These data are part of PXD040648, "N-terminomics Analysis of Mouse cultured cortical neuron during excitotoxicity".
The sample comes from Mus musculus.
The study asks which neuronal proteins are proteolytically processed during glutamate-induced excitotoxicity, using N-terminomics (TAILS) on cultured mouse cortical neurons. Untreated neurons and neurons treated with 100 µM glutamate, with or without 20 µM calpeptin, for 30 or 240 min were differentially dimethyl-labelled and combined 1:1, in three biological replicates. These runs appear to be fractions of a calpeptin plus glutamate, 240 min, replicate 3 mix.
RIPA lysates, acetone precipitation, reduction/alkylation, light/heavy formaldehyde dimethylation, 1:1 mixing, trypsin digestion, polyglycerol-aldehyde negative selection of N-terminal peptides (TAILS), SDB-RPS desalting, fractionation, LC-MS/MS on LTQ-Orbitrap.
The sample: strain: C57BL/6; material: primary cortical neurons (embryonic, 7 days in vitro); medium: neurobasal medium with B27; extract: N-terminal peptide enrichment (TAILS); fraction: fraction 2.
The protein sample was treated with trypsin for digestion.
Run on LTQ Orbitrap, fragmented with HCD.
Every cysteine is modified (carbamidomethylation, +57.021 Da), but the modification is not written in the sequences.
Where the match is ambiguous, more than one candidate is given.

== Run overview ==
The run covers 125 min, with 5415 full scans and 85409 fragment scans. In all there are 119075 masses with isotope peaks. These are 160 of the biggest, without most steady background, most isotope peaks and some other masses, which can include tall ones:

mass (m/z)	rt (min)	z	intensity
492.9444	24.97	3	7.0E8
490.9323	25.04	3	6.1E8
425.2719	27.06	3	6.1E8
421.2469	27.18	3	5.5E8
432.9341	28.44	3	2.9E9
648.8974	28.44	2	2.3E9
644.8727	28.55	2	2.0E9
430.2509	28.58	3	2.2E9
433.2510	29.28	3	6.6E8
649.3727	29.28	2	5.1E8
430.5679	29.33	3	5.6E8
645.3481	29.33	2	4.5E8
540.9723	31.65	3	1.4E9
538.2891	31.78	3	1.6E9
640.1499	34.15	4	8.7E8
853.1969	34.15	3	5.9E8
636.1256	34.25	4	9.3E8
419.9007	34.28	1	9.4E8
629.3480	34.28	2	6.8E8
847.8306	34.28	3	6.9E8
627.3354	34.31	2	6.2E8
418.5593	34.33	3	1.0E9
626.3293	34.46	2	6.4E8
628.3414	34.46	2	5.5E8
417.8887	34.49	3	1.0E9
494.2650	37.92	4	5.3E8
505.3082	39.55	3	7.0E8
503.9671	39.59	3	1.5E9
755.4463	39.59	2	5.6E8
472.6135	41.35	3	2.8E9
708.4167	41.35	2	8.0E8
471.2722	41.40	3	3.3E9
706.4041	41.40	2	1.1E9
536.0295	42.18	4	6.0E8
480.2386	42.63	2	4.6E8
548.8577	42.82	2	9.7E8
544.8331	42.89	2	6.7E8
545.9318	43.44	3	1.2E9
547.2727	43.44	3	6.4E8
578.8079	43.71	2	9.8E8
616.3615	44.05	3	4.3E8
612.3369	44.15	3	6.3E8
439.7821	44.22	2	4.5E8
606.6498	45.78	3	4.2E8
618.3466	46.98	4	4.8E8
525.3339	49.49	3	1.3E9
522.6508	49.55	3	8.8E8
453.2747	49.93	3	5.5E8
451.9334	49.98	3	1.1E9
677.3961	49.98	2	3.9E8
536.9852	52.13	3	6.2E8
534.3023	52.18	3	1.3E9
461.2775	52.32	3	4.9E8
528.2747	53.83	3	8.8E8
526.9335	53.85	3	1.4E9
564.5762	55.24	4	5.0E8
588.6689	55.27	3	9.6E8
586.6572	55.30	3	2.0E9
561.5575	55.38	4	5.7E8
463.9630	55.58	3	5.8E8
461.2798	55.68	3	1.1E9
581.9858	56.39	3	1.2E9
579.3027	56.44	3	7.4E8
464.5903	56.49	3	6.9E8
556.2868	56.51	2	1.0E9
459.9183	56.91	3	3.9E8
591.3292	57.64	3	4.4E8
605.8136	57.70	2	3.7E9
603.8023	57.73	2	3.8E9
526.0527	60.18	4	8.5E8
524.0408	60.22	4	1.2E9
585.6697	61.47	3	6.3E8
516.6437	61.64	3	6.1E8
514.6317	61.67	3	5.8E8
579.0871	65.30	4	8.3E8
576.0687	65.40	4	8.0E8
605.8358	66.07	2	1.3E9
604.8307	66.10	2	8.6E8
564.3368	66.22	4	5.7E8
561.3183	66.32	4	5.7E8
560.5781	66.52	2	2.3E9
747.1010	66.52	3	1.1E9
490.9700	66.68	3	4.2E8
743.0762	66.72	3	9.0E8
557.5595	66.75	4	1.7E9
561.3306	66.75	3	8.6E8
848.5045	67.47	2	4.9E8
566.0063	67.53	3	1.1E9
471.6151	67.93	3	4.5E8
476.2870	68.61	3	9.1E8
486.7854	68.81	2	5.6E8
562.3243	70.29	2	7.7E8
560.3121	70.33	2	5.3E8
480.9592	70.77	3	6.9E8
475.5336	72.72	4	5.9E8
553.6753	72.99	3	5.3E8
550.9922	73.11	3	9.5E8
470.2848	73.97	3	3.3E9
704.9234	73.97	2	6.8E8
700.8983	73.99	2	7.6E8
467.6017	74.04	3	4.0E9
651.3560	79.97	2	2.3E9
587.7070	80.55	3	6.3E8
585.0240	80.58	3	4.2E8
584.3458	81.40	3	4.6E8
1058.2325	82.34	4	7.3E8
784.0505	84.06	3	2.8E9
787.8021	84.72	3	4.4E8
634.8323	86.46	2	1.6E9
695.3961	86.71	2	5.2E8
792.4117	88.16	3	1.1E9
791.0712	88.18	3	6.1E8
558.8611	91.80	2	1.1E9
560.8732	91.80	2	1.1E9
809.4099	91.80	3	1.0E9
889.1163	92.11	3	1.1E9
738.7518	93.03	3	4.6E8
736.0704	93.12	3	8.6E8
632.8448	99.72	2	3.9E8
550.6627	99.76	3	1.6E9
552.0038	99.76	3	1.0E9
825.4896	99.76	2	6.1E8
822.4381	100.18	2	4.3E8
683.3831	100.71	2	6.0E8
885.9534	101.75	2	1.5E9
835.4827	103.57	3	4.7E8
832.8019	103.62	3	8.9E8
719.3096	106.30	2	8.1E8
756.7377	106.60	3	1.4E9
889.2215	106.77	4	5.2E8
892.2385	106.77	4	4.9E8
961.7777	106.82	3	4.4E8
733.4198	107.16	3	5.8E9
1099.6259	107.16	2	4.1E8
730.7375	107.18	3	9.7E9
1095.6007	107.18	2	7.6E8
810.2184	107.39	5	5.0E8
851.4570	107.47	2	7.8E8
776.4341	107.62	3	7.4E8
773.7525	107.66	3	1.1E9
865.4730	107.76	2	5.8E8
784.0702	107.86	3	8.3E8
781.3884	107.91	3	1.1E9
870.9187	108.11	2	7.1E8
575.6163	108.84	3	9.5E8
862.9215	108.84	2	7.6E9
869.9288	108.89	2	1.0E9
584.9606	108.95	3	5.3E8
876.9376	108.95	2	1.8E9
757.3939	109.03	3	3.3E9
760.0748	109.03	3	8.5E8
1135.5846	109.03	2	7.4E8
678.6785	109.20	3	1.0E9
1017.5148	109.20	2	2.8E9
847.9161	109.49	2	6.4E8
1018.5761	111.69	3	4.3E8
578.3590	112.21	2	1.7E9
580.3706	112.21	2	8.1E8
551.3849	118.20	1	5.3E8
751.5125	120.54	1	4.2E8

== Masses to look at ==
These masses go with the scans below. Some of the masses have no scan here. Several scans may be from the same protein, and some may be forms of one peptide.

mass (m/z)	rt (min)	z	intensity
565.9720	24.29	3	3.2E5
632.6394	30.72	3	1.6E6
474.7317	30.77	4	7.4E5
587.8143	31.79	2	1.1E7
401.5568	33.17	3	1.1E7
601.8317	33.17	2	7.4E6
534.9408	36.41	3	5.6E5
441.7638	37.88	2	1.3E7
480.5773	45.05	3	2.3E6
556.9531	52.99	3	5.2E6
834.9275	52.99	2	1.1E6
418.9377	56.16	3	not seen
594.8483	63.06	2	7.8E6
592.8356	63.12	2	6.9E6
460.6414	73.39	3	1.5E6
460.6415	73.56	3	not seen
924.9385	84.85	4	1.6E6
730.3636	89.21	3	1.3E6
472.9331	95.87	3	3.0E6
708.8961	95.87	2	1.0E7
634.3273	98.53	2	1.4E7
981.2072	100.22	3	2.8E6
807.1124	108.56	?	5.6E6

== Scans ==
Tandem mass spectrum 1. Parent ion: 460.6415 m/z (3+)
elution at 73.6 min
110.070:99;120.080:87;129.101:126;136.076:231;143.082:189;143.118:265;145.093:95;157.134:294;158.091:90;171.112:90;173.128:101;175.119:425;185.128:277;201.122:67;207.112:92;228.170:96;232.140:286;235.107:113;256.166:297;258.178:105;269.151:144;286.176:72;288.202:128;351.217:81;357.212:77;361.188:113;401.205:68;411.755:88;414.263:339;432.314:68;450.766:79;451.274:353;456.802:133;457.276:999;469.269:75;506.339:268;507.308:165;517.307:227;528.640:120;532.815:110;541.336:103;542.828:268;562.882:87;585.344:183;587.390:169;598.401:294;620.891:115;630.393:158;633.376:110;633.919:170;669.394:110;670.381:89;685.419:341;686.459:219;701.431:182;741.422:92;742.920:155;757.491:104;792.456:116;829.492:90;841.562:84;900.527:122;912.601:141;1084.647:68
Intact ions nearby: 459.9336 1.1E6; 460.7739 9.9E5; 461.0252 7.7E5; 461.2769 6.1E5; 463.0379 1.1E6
Sequence: LAAIVAK(me2)QVLLGR, probability 85%
Protein: Large ribosomal subunit protein uL13 (Rpl13a, P19253)
Fragment assignments: 175.119 y_1; 232.140 y_2; 841.562 y_7; 912.601 y_8; 456.802 y_8++; 506.339 y_9++; 562.882 y_10++; 598.401 y_11++; 633.919 y_12++; 185.128 b_2; 256.166 b_3; 158.091 y_1-NH3; 157.134 a_2; 228.170 a_3

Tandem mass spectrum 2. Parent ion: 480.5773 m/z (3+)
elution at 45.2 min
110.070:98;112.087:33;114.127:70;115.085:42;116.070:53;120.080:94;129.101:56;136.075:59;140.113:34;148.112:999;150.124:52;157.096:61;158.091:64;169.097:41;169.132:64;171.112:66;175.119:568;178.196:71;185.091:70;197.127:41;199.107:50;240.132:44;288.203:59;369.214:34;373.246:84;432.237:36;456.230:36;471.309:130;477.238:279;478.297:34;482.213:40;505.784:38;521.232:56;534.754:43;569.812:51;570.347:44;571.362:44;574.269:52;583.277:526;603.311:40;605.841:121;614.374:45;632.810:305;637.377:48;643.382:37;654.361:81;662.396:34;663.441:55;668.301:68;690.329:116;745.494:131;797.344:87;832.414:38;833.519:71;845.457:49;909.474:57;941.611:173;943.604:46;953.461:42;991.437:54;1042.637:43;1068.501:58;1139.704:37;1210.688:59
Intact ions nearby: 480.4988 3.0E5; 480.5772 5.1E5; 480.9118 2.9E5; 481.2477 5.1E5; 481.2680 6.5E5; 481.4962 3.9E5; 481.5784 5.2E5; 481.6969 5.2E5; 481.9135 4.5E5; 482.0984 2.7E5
Sequence: (me2)-FVPDK(me2)EFSGSDR, probability 90%
Protein: SNW domain-containing protein 1 (Snw1, Q9CSN1)
Fragment assignments: 175.119 y_1; 521.232 y_5; 668.301 y_6; 797.344 y_7; 953.461 y_8; 477.238 y_8++; 1068.501 y_9; 534.754 y_9++; 583.277 y_10++; 632.810 y_11++; 643.382 b_5; 158.091 y_1-NH3; 574.269 y_10-H2O++; 148.112 a_1; 169.132 int(VP-CO); 197.127 int(VP); 369.214 int(PDK(me2)); 112.087 Imm-R-NH3; 120.080 Imm-F

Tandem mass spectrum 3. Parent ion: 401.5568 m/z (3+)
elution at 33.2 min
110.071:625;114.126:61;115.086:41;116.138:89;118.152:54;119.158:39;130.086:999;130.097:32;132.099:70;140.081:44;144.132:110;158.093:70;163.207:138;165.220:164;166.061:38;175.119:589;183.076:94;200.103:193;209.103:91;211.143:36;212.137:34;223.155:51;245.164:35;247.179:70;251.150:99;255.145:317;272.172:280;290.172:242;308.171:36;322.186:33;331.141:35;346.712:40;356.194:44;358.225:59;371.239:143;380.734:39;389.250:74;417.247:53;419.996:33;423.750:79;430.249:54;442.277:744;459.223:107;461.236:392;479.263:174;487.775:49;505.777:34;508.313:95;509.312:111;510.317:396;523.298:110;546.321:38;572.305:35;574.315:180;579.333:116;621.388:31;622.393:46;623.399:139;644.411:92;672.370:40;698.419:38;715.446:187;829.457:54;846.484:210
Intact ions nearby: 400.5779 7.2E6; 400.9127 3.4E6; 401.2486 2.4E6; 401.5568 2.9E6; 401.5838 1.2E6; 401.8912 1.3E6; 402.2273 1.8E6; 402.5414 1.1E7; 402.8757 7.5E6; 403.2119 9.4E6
Sequence: (me2)-EAQMAAK(me2)LER, probability 90%
Protein: Stathmin (Stmn1, P54227)
Fragment assignments: 175.119 y_1; 417.247 y_3; 644.411 y_5; 715.446 y_6; 358.225 y_6++; 846.484 y_7; 423.750 y_7++; 487.775 y_8++; 523.298 y_9++; 158.093 y_1-NH3; 698.419 y_6-NH3; 829.457 y_7-NH3; 479.263 y_8-NH3++; 505.777 b_9-H2O++; 130.086 a_1; 331.141 int(AQM); 430.249 int(MAAK(me2))

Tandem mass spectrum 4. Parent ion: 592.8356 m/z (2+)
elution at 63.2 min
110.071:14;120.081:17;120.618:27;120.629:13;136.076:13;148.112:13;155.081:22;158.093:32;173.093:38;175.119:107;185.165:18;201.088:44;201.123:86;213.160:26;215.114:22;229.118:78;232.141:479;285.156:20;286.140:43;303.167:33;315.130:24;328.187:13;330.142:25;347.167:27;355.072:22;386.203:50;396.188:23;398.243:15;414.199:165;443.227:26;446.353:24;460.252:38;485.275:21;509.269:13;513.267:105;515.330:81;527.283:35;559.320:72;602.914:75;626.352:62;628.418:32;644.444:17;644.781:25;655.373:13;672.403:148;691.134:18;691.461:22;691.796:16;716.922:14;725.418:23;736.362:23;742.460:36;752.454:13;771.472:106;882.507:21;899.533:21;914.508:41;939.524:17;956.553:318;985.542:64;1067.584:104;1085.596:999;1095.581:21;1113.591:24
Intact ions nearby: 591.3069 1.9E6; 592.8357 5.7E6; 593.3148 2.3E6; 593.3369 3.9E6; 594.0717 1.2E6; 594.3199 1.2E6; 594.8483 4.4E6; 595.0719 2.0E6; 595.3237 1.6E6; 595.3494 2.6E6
Sequence: (me2)-AEGQVLVLDGR, probability 90%
Protein: Large ribosomal subunit protein uL13 (Rpl13a, P19253)
Fragment assignments: 175.119 y_1; 232.141 y_2; 347.167 y_3; 460.252 y_4; 559.320 y_5; 672.403 y_6; 771.472 y_7; 899.533 y_8; 956.553 y_9; 1085.596 y_10; 229.118 b_2; 286.140 b_3; 414.199 b_4; 513.267 b_5; 626.352 b_6; 725.418 b_7; 158.093 y_1-NH3; 215.114 y_2-NH3; 330.142 y_3-NH3; 443.227 y_4-NH3; 655.373 y_6-NH3; 882.507 y_8-NH3; 939.524 y_9-NH3; 1067.584 y_10-H2O; 396.188 b_4-H2O; 201.123 a_2; 386.203 a_4; 485.275 a_5; 185.165 int(VL-CO); 213.160 int(VL); 285.156 int(GQV); 315.130 int(EGQ); 328.187 int(VLD); 398.243 int(GQVL)

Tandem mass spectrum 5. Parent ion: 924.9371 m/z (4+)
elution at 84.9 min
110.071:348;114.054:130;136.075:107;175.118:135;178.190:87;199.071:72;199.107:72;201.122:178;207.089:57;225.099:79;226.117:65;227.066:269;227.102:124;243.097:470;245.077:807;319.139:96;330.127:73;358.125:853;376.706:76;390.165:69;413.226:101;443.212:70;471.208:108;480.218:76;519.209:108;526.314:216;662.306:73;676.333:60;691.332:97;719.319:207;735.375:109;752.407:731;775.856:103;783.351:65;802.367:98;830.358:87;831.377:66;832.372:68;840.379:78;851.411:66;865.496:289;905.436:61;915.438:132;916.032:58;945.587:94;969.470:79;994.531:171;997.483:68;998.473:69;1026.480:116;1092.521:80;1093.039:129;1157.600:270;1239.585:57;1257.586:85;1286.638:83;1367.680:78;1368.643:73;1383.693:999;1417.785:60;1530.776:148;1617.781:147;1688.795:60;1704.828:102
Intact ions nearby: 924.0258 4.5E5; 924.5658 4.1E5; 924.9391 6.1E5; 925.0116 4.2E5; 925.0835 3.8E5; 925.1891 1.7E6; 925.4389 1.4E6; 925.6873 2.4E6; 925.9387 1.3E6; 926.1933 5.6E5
Sequence: (ac)-AEDLQGGGAGGPQHPVPSASHSSFPEYELPELHTR, probability 99%
Protein: snRNA-activating protein complex subunit 3 (Snapc3, Q9D2C9)
Fragment assignments: 175.118 y_1; 413.226 y_3; 526.314 y_4; 752.407 y_6; 376.706 y_6++; 865.496 y_7; 994.531 y_8; 1157.600 y_9; 1286.638 y_10; 1383.693 y_11; 1530.776 y_12; 1617.781 y_13; 1704.828 y_14; 1092.521 y_19++; 114.054 b_1; 243.097 b_2; 358.125 b_3; 471.208 b_4; 735.375 y_6-NH3; 330.127 a_3; 443.212 a_4; 199.107 int(PE-CO); 207.089 int(SH-H2O); 225.099 int(SH); 226.117 int(PQ); 227.066 int(ED-H2O); 227.102 int(PE); 245.077 int(ED); 390.165 int(PEY); 480.218 int(PSASH); 519.209 int(PEYE); 110.071 Imm-H; 136.075 Imm-Y

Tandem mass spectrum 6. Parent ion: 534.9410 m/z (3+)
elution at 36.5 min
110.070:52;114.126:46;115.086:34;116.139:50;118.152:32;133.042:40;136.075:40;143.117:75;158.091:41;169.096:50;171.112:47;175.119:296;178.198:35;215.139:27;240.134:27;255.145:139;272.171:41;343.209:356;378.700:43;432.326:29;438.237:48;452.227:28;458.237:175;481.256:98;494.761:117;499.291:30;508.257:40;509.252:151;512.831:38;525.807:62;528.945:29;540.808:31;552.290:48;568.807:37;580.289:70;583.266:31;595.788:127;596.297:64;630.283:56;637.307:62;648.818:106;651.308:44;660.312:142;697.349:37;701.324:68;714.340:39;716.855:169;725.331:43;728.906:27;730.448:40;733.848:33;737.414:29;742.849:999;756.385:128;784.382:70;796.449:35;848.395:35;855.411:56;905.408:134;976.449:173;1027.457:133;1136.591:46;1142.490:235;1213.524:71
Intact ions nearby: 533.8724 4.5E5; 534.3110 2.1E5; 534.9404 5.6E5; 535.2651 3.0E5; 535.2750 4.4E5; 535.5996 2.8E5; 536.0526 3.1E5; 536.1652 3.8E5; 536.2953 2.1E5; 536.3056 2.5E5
Sequence: AVIESDEEQGRTLR, probability 90%
Protein: Secernin-1 (Scrn1, Q9CZC8)
Fragment assignments: 175.119 y_1; 494.761 y_8++; 595.788 y_10++; 660.312 y_11++; 716.855 y_12++; 171.112 b_2; 158.091 y_1-NH3; 651.308 y_11-H2O++; 143.117 a_2

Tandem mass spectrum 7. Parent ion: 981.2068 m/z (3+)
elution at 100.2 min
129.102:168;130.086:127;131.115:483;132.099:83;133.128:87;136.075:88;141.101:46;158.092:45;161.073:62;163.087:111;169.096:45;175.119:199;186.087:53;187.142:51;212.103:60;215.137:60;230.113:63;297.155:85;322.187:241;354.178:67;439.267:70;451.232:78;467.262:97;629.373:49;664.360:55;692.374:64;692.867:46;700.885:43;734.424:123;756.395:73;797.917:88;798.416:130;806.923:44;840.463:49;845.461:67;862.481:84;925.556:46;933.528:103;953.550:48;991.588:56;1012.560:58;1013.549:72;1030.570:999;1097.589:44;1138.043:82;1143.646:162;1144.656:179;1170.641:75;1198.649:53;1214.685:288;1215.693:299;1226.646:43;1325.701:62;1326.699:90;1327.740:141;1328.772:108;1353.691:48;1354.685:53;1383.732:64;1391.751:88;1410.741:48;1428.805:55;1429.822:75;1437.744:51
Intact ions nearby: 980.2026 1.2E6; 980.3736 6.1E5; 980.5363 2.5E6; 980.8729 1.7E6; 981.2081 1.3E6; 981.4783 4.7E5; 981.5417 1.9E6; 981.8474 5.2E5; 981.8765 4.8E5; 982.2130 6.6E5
Sequence: (me2+4)-QTVNRGPGLGSTQGQTIALPAQGLIEFR, probability 40%
Protein: Transcriptional activator protein Pur-alpha (Pura, P42669), if the peptide is right
Fragment assignments: 175.119 y_1; 322.187 y_2; 451.232 y_3; 734.424 y_6; 862.481 y_7; 933.528 y_8; 467.262 y_8++; 1030.570 y_9; 1143.646 y_10; 1214.685 y_11; 1428.805 y_13; 158.092 y_1-NH3; 845.461 y_7-NH3; 1012.560 y_9-H2O; 1013.549 y_9-NH3; 133.128 a_1; 141.101 int(PA-CO); 169.096 int(PA); 186.087 int(QG); 212.103 int(GPG); 230.113 int(TQ); 297.155 int(PAQ); 354.178 int(PAQG); 1144.656 y_10 13C; 1215.693 y_11 13C

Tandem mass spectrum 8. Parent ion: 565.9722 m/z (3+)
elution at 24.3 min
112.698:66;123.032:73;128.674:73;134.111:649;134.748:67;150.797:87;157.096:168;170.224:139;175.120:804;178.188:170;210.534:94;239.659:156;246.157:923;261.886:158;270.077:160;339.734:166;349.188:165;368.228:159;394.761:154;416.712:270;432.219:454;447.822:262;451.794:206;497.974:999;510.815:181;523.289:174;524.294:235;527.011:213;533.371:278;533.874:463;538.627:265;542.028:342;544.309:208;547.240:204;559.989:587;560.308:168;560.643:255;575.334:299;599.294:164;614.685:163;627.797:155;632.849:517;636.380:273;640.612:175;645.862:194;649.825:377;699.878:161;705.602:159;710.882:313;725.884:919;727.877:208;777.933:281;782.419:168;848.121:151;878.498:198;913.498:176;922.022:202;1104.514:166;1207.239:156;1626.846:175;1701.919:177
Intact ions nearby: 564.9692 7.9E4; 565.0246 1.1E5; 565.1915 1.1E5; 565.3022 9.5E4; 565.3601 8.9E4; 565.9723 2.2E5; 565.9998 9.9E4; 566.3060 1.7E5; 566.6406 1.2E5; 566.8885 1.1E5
Sequence: AGIK(me2)THVEK(me2)EDGEAR, probability 85%
Protein: SNW domain-containing protein 1 (Snw1, Q9CSN1)
Fragment assignments: 175.120 y_1; 246.157 y_2; 432.219 y_4; 547.240 y_5; 416.712 y_7++; 599.294 y_10++; 649.825 y_11++; 727.877 y_12++; 523.289 y_13+++; 636.380 b_6; 368.228 b_7++; 510.815 b_9++; 575.334 b_10++; 632.849 b_11++; 725.884 b_13++

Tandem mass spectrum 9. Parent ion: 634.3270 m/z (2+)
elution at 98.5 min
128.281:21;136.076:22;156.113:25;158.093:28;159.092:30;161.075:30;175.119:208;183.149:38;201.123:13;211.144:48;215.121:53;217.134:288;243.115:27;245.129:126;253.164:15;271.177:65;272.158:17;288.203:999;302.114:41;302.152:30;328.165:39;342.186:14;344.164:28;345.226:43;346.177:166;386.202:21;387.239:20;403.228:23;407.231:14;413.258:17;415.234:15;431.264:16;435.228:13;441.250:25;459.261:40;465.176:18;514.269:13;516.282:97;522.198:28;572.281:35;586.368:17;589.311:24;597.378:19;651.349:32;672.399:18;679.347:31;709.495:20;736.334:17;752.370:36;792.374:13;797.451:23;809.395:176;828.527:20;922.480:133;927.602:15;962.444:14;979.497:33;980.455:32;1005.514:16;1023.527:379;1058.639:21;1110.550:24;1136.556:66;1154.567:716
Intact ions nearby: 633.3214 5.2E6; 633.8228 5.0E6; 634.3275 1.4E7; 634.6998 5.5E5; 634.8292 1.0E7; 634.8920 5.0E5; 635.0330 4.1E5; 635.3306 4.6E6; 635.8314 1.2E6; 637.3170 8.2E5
Sequence: (me2)-SMVLGYWDIR, probability 90%
Protein: Glutathione S-transferase Mu 5 (Gstm5, P48774)
Fragment assignments: 175.119 y_1; 288.203 y_2; 403.228 y_3; 589.311 y_4; 752.370 y_5; 809.395 y_6; 922.480 y_7; 346.177 b_3; 459.261 b_4; 516.282 b_5; 679.347 b_6; 980.455 b_8; 158.093 y_1-NH3; 271.177 y_2-NH3; 386.202 y_3-NH3; 572.281 y_4-NH3; 792.374 y_6-NH3; 328.165 b_3-H2O; 441.250 b_4-H2O; 962.444 b_8-H2O; 651.349 a_6; 302.114 int(WD); 465.176 int(YWD); 522.198 int(GYWD); 136.076 Imm-Y; 159.092 Imm-W

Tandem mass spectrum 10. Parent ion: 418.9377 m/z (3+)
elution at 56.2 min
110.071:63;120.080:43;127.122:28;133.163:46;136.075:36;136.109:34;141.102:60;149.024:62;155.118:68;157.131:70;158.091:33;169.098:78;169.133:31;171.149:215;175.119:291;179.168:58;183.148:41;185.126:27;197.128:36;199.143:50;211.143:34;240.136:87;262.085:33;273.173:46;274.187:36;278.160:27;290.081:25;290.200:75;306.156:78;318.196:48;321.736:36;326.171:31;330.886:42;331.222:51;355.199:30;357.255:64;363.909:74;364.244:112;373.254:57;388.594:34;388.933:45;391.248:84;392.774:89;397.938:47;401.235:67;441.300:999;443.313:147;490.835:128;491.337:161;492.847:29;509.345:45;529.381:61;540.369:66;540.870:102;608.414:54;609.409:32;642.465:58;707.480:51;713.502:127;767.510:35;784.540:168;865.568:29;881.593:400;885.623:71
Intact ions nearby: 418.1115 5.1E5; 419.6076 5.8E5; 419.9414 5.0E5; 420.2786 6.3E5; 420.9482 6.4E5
Sequence: (me2)-M(ox)VVPAALK(me2)VVR, probability 90%
Protein: Large ribosomal subunit protein uL13 (Rpl13a, P19253)
Fragment assignments: 175.119 y_1; 274.187 y_2; 373.254 y_3; 529.381 y_4; 642.465 y_5; 321.736 y_5++; 713.502 y_6; 357.255 y_6++; 784.540 y_7; 392.774 y_7++; 881.593 y_8; 441.300 y_8++; 490.835 y_9++; 540.369 y_10++; 158.091 y_1-NH3; 767.510 y_7-NH3; 211.143 b_2-CH4SO; 141.102 int(PA-CO); 169.098 int(PA); 169.133 int(VP-CO); 171.149 int(VV-CO); 197.128 int(VP); 199.143 int(VV); 240.136 int(PAA); 509.345 int(PAALK(me2)); 608.414 int(PAALK(me2)V)

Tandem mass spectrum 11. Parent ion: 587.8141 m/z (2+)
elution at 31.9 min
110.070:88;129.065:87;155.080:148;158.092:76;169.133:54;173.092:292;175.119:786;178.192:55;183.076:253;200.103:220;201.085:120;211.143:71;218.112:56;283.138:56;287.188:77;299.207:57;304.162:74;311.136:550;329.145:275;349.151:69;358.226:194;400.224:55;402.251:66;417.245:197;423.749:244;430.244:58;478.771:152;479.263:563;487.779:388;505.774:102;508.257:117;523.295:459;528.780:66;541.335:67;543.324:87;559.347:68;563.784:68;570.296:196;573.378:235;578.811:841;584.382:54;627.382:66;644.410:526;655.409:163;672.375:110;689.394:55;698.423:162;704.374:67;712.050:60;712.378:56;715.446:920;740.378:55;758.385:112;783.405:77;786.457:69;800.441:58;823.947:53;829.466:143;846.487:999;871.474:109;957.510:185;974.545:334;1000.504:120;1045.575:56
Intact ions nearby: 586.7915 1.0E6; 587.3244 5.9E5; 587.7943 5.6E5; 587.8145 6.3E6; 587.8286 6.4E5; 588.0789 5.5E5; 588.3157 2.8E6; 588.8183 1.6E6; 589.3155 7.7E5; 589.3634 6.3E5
Compared with scan 3, the neutral mass is about 28.03 Da lighter. Recurring here: that scan's y_3, y_5, y_6, y_6++, y_7, y_7++, y_8++ and y_9++.
Sequence: EAQMAAK(me2)LER, probability 90%
Protein: Stathmin (Stmn1, P54227)
Fragment assignments: 175.119 y_1; 304.162 y_2; 417.245 y_3; 573.378 y_4; 644.410 y_5; 715.446 y_6; 358.226 y_6++; 846.487 y_7; 423.749 y_7++; 974.545 y_8; 487.779 y_8++; 1045.575 y_9; 523.295 y_9++; 201.085 b_2; 329.145 b_3; 758.385 b_7; 871.474 b_8; 1000.504 b_9; 158.092 y_1-NH3; 400.224 y_3-NH3; 627.382 y_5-NH3; 698.423 y_6-NH3; 829.466 y_7-NH3; 957.510 y_8-NH3; 478.771 y_8-H2O++; 479.263 y_8-NH3++; 183.076 b_2-H2O; 311.136 b_3-H2O; 740.378 b_7-H2O; 173.092 a_2; 578.811 precursor-H2O++; 200.103 int(AQ); 299.207 int(AAK(me2))

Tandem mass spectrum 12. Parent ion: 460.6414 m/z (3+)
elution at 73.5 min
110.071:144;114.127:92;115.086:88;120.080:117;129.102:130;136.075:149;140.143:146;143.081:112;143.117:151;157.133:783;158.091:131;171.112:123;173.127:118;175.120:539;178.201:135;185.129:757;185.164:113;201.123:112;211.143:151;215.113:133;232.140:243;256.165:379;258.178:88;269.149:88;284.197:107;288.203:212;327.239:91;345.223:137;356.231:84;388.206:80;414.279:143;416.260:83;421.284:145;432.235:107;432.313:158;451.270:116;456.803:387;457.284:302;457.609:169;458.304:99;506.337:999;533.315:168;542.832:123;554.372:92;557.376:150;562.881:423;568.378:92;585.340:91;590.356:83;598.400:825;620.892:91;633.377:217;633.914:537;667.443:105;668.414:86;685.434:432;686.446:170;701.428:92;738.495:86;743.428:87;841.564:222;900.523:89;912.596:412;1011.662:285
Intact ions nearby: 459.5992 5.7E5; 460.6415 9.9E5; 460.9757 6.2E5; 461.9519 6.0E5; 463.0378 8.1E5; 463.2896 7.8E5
The same precursor as scan 1 and at about the same time. Recurring here: scan 1's y_2, y_7, y_8, y_8++, y_9++, y_10++, y_11++ and y_12++.
Sequence: LAAIVAK(me2)QVLLGR, probability 90%
Protein: Large ribosomal subunit protein uL13 (Rpl13a, P19253)
Fragment assignments: 175.120 y_1; 232.140 y_2; 345.223 y_3; 458.304 y_4; 557.376 y_5; 685.434 y_6; 841.564 y_7; 421.284 y_7++; 912.596 y_8; 456.803 y_8++; 1011.662 y_9; 506.337 y_9++; 562.881 y_10++; 598.400 y_11++; 633.914 y_12++; 185.129 b_2; 256.165 b_3; 158.091 y_1-NH3; 215.113 y_2-NH3; 668.414 y_6-NH3; 554.372 y_10-NH3++; 157.133 a_2; 115.086 int(AA-CO); 143.081 int(AA); 143.117 int(VA-CO); 171.112 int(VA); 284.197 int(AIV); 327.239 int(VAK(me2)); 356.231 int(AK(me2)Q)

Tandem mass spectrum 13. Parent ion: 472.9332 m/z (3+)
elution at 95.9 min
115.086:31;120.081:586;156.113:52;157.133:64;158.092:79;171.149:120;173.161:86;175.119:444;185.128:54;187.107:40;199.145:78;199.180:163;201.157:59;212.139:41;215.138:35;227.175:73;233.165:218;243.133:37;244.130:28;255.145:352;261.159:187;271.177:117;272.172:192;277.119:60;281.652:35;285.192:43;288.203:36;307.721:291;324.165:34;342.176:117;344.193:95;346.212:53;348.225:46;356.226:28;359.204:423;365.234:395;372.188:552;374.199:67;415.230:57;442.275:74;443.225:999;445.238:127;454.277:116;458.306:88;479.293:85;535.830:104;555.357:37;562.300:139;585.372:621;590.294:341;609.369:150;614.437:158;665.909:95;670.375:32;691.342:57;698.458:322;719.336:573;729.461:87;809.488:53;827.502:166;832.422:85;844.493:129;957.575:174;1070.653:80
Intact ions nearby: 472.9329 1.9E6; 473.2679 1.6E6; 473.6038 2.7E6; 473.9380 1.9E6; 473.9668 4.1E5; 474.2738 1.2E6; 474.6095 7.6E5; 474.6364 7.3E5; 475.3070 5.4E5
Sequence: (me2)-ASGQAFELILSPR, probability 90%
Protein: Stathmin (Stmn1, P54227)
Fragment assignments: 175.119 y_1; 272.172 y_2; 359.204 y_3; 585.372 y_5; 698.458 y_6; 827.502 y_7; 187.107 b_2; 244.130 b_3; 372.188 b_4; 443.225 b_5; 590.294 b_6; 719.336 b_7; 832.422 b_8; 158.092 y_1-NH3; 255.145 y_2-NH3; 342.176 y_3-NH3; 454.277 y_4-H2O; 809.488 y_7-H2O; 344.193 a_4; 415.230 a_5; 562.300 a_6; 691.342 a_7; 199.180 int(LI-CO); 215.138 int(EL-CO); 227.175 int(LI); 243.133 int(EL); 277.119 int(FE); 120.081 Imm-F

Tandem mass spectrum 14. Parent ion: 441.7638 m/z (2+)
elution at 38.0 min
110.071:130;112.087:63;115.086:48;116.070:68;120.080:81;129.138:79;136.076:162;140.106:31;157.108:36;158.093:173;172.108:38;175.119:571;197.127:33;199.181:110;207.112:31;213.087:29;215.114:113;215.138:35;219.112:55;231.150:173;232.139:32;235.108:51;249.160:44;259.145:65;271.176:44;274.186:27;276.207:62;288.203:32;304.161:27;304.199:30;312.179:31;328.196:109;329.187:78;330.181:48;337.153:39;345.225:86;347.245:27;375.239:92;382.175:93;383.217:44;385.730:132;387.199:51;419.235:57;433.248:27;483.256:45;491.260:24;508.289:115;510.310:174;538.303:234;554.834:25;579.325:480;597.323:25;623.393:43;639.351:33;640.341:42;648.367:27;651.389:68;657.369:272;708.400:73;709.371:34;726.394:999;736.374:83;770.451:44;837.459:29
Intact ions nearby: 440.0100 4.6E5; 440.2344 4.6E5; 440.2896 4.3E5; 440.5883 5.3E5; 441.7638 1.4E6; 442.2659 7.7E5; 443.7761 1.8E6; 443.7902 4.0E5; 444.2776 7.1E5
Sequence: (me2)-KFAYLGR, probability 80% / K(me2)FAYLGR, probability 5%
Protein: Large ribosomal subunit protein uL13 (Rpl13a, P19253)
Fragment assignments, assuming the first: 175.119 y_1; 232.139 y_2; 345.225 y_3; 508.289 y_4; 579.325 y_5; 726.394 y_6; 304.199 b_2; 375.239 b_3; 538.303 b_4; 651.389 b_5; 157.108 y_1-H2O; 158.093 y_1-NH3; 215.114 y_2-NH3; 328.196 y_3-NH3; 491.260 y_4-NH3; 709.371 y_6-NH3; 129.138 a_1; 276.207 a_2; 347.245 a_3; 510.310 a_4; 623.393 a_5; 433.248 precursor-NH3++; 207.112 int(AY-CO); 219.112 int(FA); 235.108 int(AY); 382.175 int(FAY); 112.087 Imm-R-NH3; 120.080 Imm-F; 136.076 Imm-Y

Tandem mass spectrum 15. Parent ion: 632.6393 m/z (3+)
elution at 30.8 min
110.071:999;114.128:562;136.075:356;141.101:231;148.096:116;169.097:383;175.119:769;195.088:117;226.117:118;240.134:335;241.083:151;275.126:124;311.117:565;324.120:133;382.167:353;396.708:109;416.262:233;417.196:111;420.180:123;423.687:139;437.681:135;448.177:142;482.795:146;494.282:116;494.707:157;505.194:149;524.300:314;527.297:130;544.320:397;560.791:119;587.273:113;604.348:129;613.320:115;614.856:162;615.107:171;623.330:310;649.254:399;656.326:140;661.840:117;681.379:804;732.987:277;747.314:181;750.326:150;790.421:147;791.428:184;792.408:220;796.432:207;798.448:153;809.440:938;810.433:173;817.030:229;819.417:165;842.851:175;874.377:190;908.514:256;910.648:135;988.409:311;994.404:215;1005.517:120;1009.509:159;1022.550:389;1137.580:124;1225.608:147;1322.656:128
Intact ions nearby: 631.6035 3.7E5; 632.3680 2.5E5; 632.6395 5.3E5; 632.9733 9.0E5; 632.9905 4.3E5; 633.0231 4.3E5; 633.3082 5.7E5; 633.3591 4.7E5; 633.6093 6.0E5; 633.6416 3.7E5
Sequence: (ac)-MHHGSGPQNVQHQLQR, probability 99%
Protein: E1A-binding protein p400 (Ep400, Q8CHI8)
Fragment assignments: 175.119 y_1; 416.262 y_3; 544.320 y_4; 681.379 y_5; 809.440 y_6; 908.514 y_7; 1022.550 y_8; 311.117 b_2; 448.177 b_3; 505.194 b_4; 649.254 b_6; 437.681 b_8++; 988.409 b_9; 494.707 b_9++; 527.297 y_4-NH3; 792.408 y_6-NH3; 396.708 y_6-NH3++; 1005.517 y_8-NH3; 420.180 a_3; 195.088 int(HG); 226.117 int(PQ); 275.126 int(HH); 110.071 Imm-H

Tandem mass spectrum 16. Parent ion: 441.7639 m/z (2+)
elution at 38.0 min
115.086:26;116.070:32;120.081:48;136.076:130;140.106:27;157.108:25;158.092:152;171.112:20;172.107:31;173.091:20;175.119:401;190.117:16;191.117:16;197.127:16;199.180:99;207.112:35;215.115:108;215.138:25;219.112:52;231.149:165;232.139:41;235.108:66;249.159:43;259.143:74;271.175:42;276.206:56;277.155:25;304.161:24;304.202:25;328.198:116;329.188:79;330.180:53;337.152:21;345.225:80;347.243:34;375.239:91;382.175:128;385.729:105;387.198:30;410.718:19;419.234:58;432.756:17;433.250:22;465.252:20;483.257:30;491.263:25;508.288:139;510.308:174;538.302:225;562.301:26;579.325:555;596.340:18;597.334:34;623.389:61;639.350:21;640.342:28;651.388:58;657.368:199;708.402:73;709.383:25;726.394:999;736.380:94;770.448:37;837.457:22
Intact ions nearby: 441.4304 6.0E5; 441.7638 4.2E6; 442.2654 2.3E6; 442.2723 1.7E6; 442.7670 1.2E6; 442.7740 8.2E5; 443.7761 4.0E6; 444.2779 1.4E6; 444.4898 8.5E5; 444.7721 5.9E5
Sequence: (me2)-KFAYLGR, probability 80% / K(me2)FAYLGR, probability 10%
Protein: Large ribosomal subunit protein uL13 (Rpl13a, P19253)
Fragment assignments, assuming the first: 175.119 y_1; 232.139 y_2; 345.225 y_3; 508.288 y_4; 579.325 y_5; 726.394 y_6; 304.202 b_2; 375.239 b_3; 538.302 b_4; 651.388 b_5; 708.402 b_6; 157.108 y_1-H2O; 158.092 y_1-NH3; 215.115 y_2-NH3; 328.198 y_3-NH3; 491.263 y_4-NH3; 562.301 y_5-NH3; 276.206 a_2; 347.243 a_3; 510.308 a_4; 623.389 a_5; 432.756 precursor-H2O++; 433.250 precursor-NH3++; 171.112 int(LG); 191.117 int(FA-CO); 207.112 int(AY-CO); 219.112 int(FA); 235.108 int(AY); 249.159 int(YL-CO); 277.155 int(YL); 382.175 int(FAY); 120.081 Imm-F; 136.076 Imm-Y

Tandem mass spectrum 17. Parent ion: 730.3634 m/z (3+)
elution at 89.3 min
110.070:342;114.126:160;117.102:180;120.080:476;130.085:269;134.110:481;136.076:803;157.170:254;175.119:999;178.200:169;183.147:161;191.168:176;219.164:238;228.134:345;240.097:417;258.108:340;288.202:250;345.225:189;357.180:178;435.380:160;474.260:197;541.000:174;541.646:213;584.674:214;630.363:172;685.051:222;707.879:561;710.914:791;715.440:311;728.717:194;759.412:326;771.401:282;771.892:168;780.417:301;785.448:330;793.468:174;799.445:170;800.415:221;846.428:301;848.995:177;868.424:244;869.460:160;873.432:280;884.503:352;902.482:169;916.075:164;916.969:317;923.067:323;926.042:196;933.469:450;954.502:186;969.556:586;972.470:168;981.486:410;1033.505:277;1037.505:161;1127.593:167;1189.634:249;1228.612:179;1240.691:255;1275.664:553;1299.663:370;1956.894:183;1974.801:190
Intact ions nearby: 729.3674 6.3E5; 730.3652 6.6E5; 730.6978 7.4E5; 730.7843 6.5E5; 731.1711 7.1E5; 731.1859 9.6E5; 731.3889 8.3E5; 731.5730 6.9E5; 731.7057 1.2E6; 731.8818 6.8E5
Sequence: VQESADELQK(me2)MLQEDELR, probability 40%
Protein: ADP-ribosylation factor 5 (Arf5, P84084), if the peptide is right
Fragment assignments: 175.119 y_1; 288.202 y_2; 902.482 y_7; 1033.505 y_8; 1189.634 y_9; 780.417 y_12++; 873.432 y_14++; 916.969 y_15++; 981.486 y_16++; 228.134 b_2; 357.180 b_3; 1299.663 y_10-H2O; 771.401 y_12-H2O++; 771.892 y_12-NH3++; 972.470 y_16-H2O++

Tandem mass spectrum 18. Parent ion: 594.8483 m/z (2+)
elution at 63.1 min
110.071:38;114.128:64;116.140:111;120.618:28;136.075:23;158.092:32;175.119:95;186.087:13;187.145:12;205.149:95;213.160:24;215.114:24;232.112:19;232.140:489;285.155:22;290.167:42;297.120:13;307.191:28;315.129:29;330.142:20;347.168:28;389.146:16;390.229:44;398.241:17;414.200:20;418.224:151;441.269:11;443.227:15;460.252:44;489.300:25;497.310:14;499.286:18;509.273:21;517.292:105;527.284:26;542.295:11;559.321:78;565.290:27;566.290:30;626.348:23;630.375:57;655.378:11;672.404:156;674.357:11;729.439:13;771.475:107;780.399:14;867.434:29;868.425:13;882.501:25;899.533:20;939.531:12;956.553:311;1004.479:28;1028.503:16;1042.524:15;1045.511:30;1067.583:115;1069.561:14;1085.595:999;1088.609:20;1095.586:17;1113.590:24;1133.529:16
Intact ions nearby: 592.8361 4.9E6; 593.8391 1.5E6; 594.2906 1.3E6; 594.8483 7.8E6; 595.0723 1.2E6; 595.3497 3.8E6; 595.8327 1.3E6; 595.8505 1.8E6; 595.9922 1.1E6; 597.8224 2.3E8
Against scan 4, the neutral mass is about 4.03 Da heavier. Recurring here: scan 4's y_3, y_4, y_5, y_6, y_7, y_8, y_9 and y_10. Moved by the same mass: scan 4's b_3 to 290.167, b_4 to 418.224, b_5 to 517.292, b_6 to 630.375, b_7 to 729.439.
Sequence: (me2+4)-AEGQVLVLDGR, probability 90%
Protein: Large ribosomal subunit protein uL13 (Rpl13a, P19253)
Fragment assignments: 175.119 y_1; 232.140 y_2; 347.168 y_3; 460.252 y_4; 559.321 y_5; 672.404 y_6; 771.475 y_7; 899.533 y_8; 956.553 y_9; 1085.595 y_10; 290.167 b_3; 418.224 b_4; 517.292 b_5; 630.375 b_6; 729.439 b_7; 158.092 y_1-NH3; 215.114 y_2-NH3; 330.142 y_3-NH3; 443.227 y_4-NH3; 542.295 y_5-NH3; 655.378 y_6-NH3; 882.501 y_8-NH3; 1067.583 y_10-H2O; 499.286 b_5-H2O; 205.149 a_2; 390.229 a_4; 489.300 a_5; 186.087 int(GQ); 213.160 int(VL); 285.155 int(GQV); 297.120 int(EGQ-H2O); 315.129 int(EGQ); 398.241 int(GQVL); 414.200 int(EGQV); 441.269 int(LVLD)

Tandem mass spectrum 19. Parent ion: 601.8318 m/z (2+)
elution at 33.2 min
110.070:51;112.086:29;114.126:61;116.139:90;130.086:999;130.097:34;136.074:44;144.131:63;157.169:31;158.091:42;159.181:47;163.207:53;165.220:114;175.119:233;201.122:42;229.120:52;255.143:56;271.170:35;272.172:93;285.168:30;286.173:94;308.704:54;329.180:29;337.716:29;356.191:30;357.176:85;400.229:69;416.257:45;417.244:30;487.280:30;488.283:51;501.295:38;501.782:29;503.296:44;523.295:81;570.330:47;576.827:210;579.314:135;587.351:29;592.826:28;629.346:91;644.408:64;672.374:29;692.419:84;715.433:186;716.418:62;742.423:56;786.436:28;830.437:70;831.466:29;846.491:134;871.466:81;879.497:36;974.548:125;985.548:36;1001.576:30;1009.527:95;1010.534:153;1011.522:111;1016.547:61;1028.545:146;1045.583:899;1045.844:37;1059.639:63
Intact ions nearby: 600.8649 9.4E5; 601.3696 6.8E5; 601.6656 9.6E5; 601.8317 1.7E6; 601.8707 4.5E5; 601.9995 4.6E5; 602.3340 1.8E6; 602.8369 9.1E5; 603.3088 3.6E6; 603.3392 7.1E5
Same neutral mass as scan 3, at another charge and at about the same time. Shared peaks include scan 3's y_1, y_3, y_5, y_7 and y_9++.
Sequence: (me2)-EAQMAAK(me2)LER, probability 90%
Protein: Stathmin (Stmn1, P54227)
Fragment assignments: 175.119 y_1; 417.244 y_3; 644.408 y_5; 846.491 y_7; 974.548 y_8; 1045.583 y_9; 523.295 y_9++; 229.120 b_2; 357.176 b_3; 1028.545 b_9; 158.091 y_1-NH3; 1010.534 b_9-H2O; 1011.522 b_9-NH3; 130.086 a_1; 201.122 a_2; 329.180 a_3; 592.826 precursor-H2O++; 112.086 Imm-R-NH3

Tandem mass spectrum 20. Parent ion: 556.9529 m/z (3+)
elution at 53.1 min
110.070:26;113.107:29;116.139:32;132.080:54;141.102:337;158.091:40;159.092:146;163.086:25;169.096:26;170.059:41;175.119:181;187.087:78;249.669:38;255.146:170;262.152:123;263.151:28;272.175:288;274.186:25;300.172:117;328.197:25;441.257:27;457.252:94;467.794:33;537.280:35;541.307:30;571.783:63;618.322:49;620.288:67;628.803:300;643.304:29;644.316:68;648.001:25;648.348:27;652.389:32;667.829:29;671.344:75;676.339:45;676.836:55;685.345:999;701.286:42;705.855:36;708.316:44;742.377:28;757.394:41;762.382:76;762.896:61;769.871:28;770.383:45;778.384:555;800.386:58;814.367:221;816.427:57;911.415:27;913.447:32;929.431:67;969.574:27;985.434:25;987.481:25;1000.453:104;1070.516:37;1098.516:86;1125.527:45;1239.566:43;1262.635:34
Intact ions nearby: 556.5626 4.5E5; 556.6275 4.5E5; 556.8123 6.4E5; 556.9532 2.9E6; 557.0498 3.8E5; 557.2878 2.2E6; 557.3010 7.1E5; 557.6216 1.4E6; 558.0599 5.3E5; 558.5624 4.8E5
Sequence: IWLNGREEDVGQPR, probability 99%
Protein: Diphosphomevalonate decarboxylase (Mvd, Q99JF5)
Fragment assignments: 175.119 y_1; 272.175 y_2; 457.252 y_4; 671.344 y_6; 800.386 y_7; 929.431 y_8; 571.783 y_10++; 628.803 y_11++; 685.345 y_12++; 778.384 y_13++; 300.172 b_2; 158.091 y_1-NH3; 255.146 y_2-NH3; 911.415 y_8-H2O; 1125.527 y_10-NH3; 1239.566 y_11-NH3; 620.288 y_11-NH3++; 676.339 y_12-H2O++; 676.836 y_12-NH3++; 769.871 y_13-NH3++; 441.257 int(LNGR); 159.092 Imm-W

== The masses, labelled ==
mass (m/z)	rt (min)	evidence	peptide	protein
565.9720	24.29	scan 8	AGIK(me2)THVEK(me2)EDGEAR	Snw1
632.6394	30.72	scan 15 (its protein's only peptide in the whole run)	(ac)-MHHGSGPQNVQHQLQR	Ep400 (rests on one peptide)
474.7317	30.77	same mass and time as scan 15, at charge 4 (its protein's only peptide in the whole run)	(ac)-MHHGSGPQNVQHQLQR	Ep400 (rests on one peptide)
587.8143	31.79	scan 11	EAQMAAK(me2)LER	Stmn1
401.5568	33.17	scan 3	(me2)-EAQMAAK(me2)LER	Stmn1
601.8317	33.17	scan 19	(me2)-EAQMAAK(me2)LER	Stmn1
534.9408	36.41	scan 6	AVIESDEEQGRTLR	Scrn1
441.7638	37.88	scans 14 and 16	(me2)-KFAYLGR (site uncertain)	Rpl13a
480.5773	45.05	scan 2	(me2)-FVPDK(me2)EFSGSDR	Snw1
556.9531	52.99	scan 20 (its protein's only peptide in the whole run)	IWLNGREEDVGQPR	Mvd (rests on one peptide)
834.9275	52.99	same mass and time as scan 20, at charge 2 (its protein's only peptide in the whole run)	IWLNGREEDVGQPR	Mvd (rests on one peptide)
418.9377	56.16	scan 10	(me2)-M(ox)VVPAALK(me2)VVR	Rpl13a
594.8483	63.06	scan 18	(me2+4)-AEGQVLVLDGR	Rpl13a
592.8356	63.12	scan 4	(me2)-AEGQVLVLDGR	Rpl13a
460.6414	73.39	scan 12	LAAIVAK(me2)QVLLGR	Rpl13a
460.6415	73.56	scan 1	LAAIVAK(me2)QVLLGR	Rpl13a
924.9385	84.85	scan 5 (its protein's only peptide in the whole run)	(ac)-AEDLQGGGAGGPQHPVPSASHSSFPEYELPELHTR	Snapc3 (rests on one peptide)
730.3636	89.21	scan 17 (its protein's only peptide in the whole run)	VQESADELQK(me2)MLQEDELR (only a guess)	Arf5, if the peptide is right (rests on one peptide)
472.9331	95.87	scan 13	(me2)-ASGQAFELILSPR	Stmn1
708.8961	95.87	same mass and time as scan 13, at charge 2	(me2)-ASGQAFELILSPR	Stmn1
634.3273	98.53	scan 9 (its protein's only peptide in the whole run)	(me2)-SMVLGYWDIR	Gstm5 (rests on one peptide)
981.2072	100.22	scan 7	(me2+4)-QTVNRGPGLGSTQGQTIALPAQGLIEFR (only a guess)	Pura, if the peptide is right
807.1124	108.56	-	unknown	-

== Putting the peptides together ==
- Scans 1, 4, 10, 12, 14, 16 and 18: 4 peptides of Large ribosomal subunit protein uL13 (Rpl13a, P19253). These scans cover residues 2-12, 19-31, 118-128 and 134-140 of its 203 residues.
- Scans 2 and 8: 2 peptides of SNW domain-containing protein 1 (Snw1, Q9CSN1). These scans cover residues 336-350 and 472-483 of its 536 residues.
- Scans 3, 11, 13 and 19: 2 peptides of Stathmin (Stmn1, P54227). These scans cover residues 15-27 and 113-122 of its 149 residues.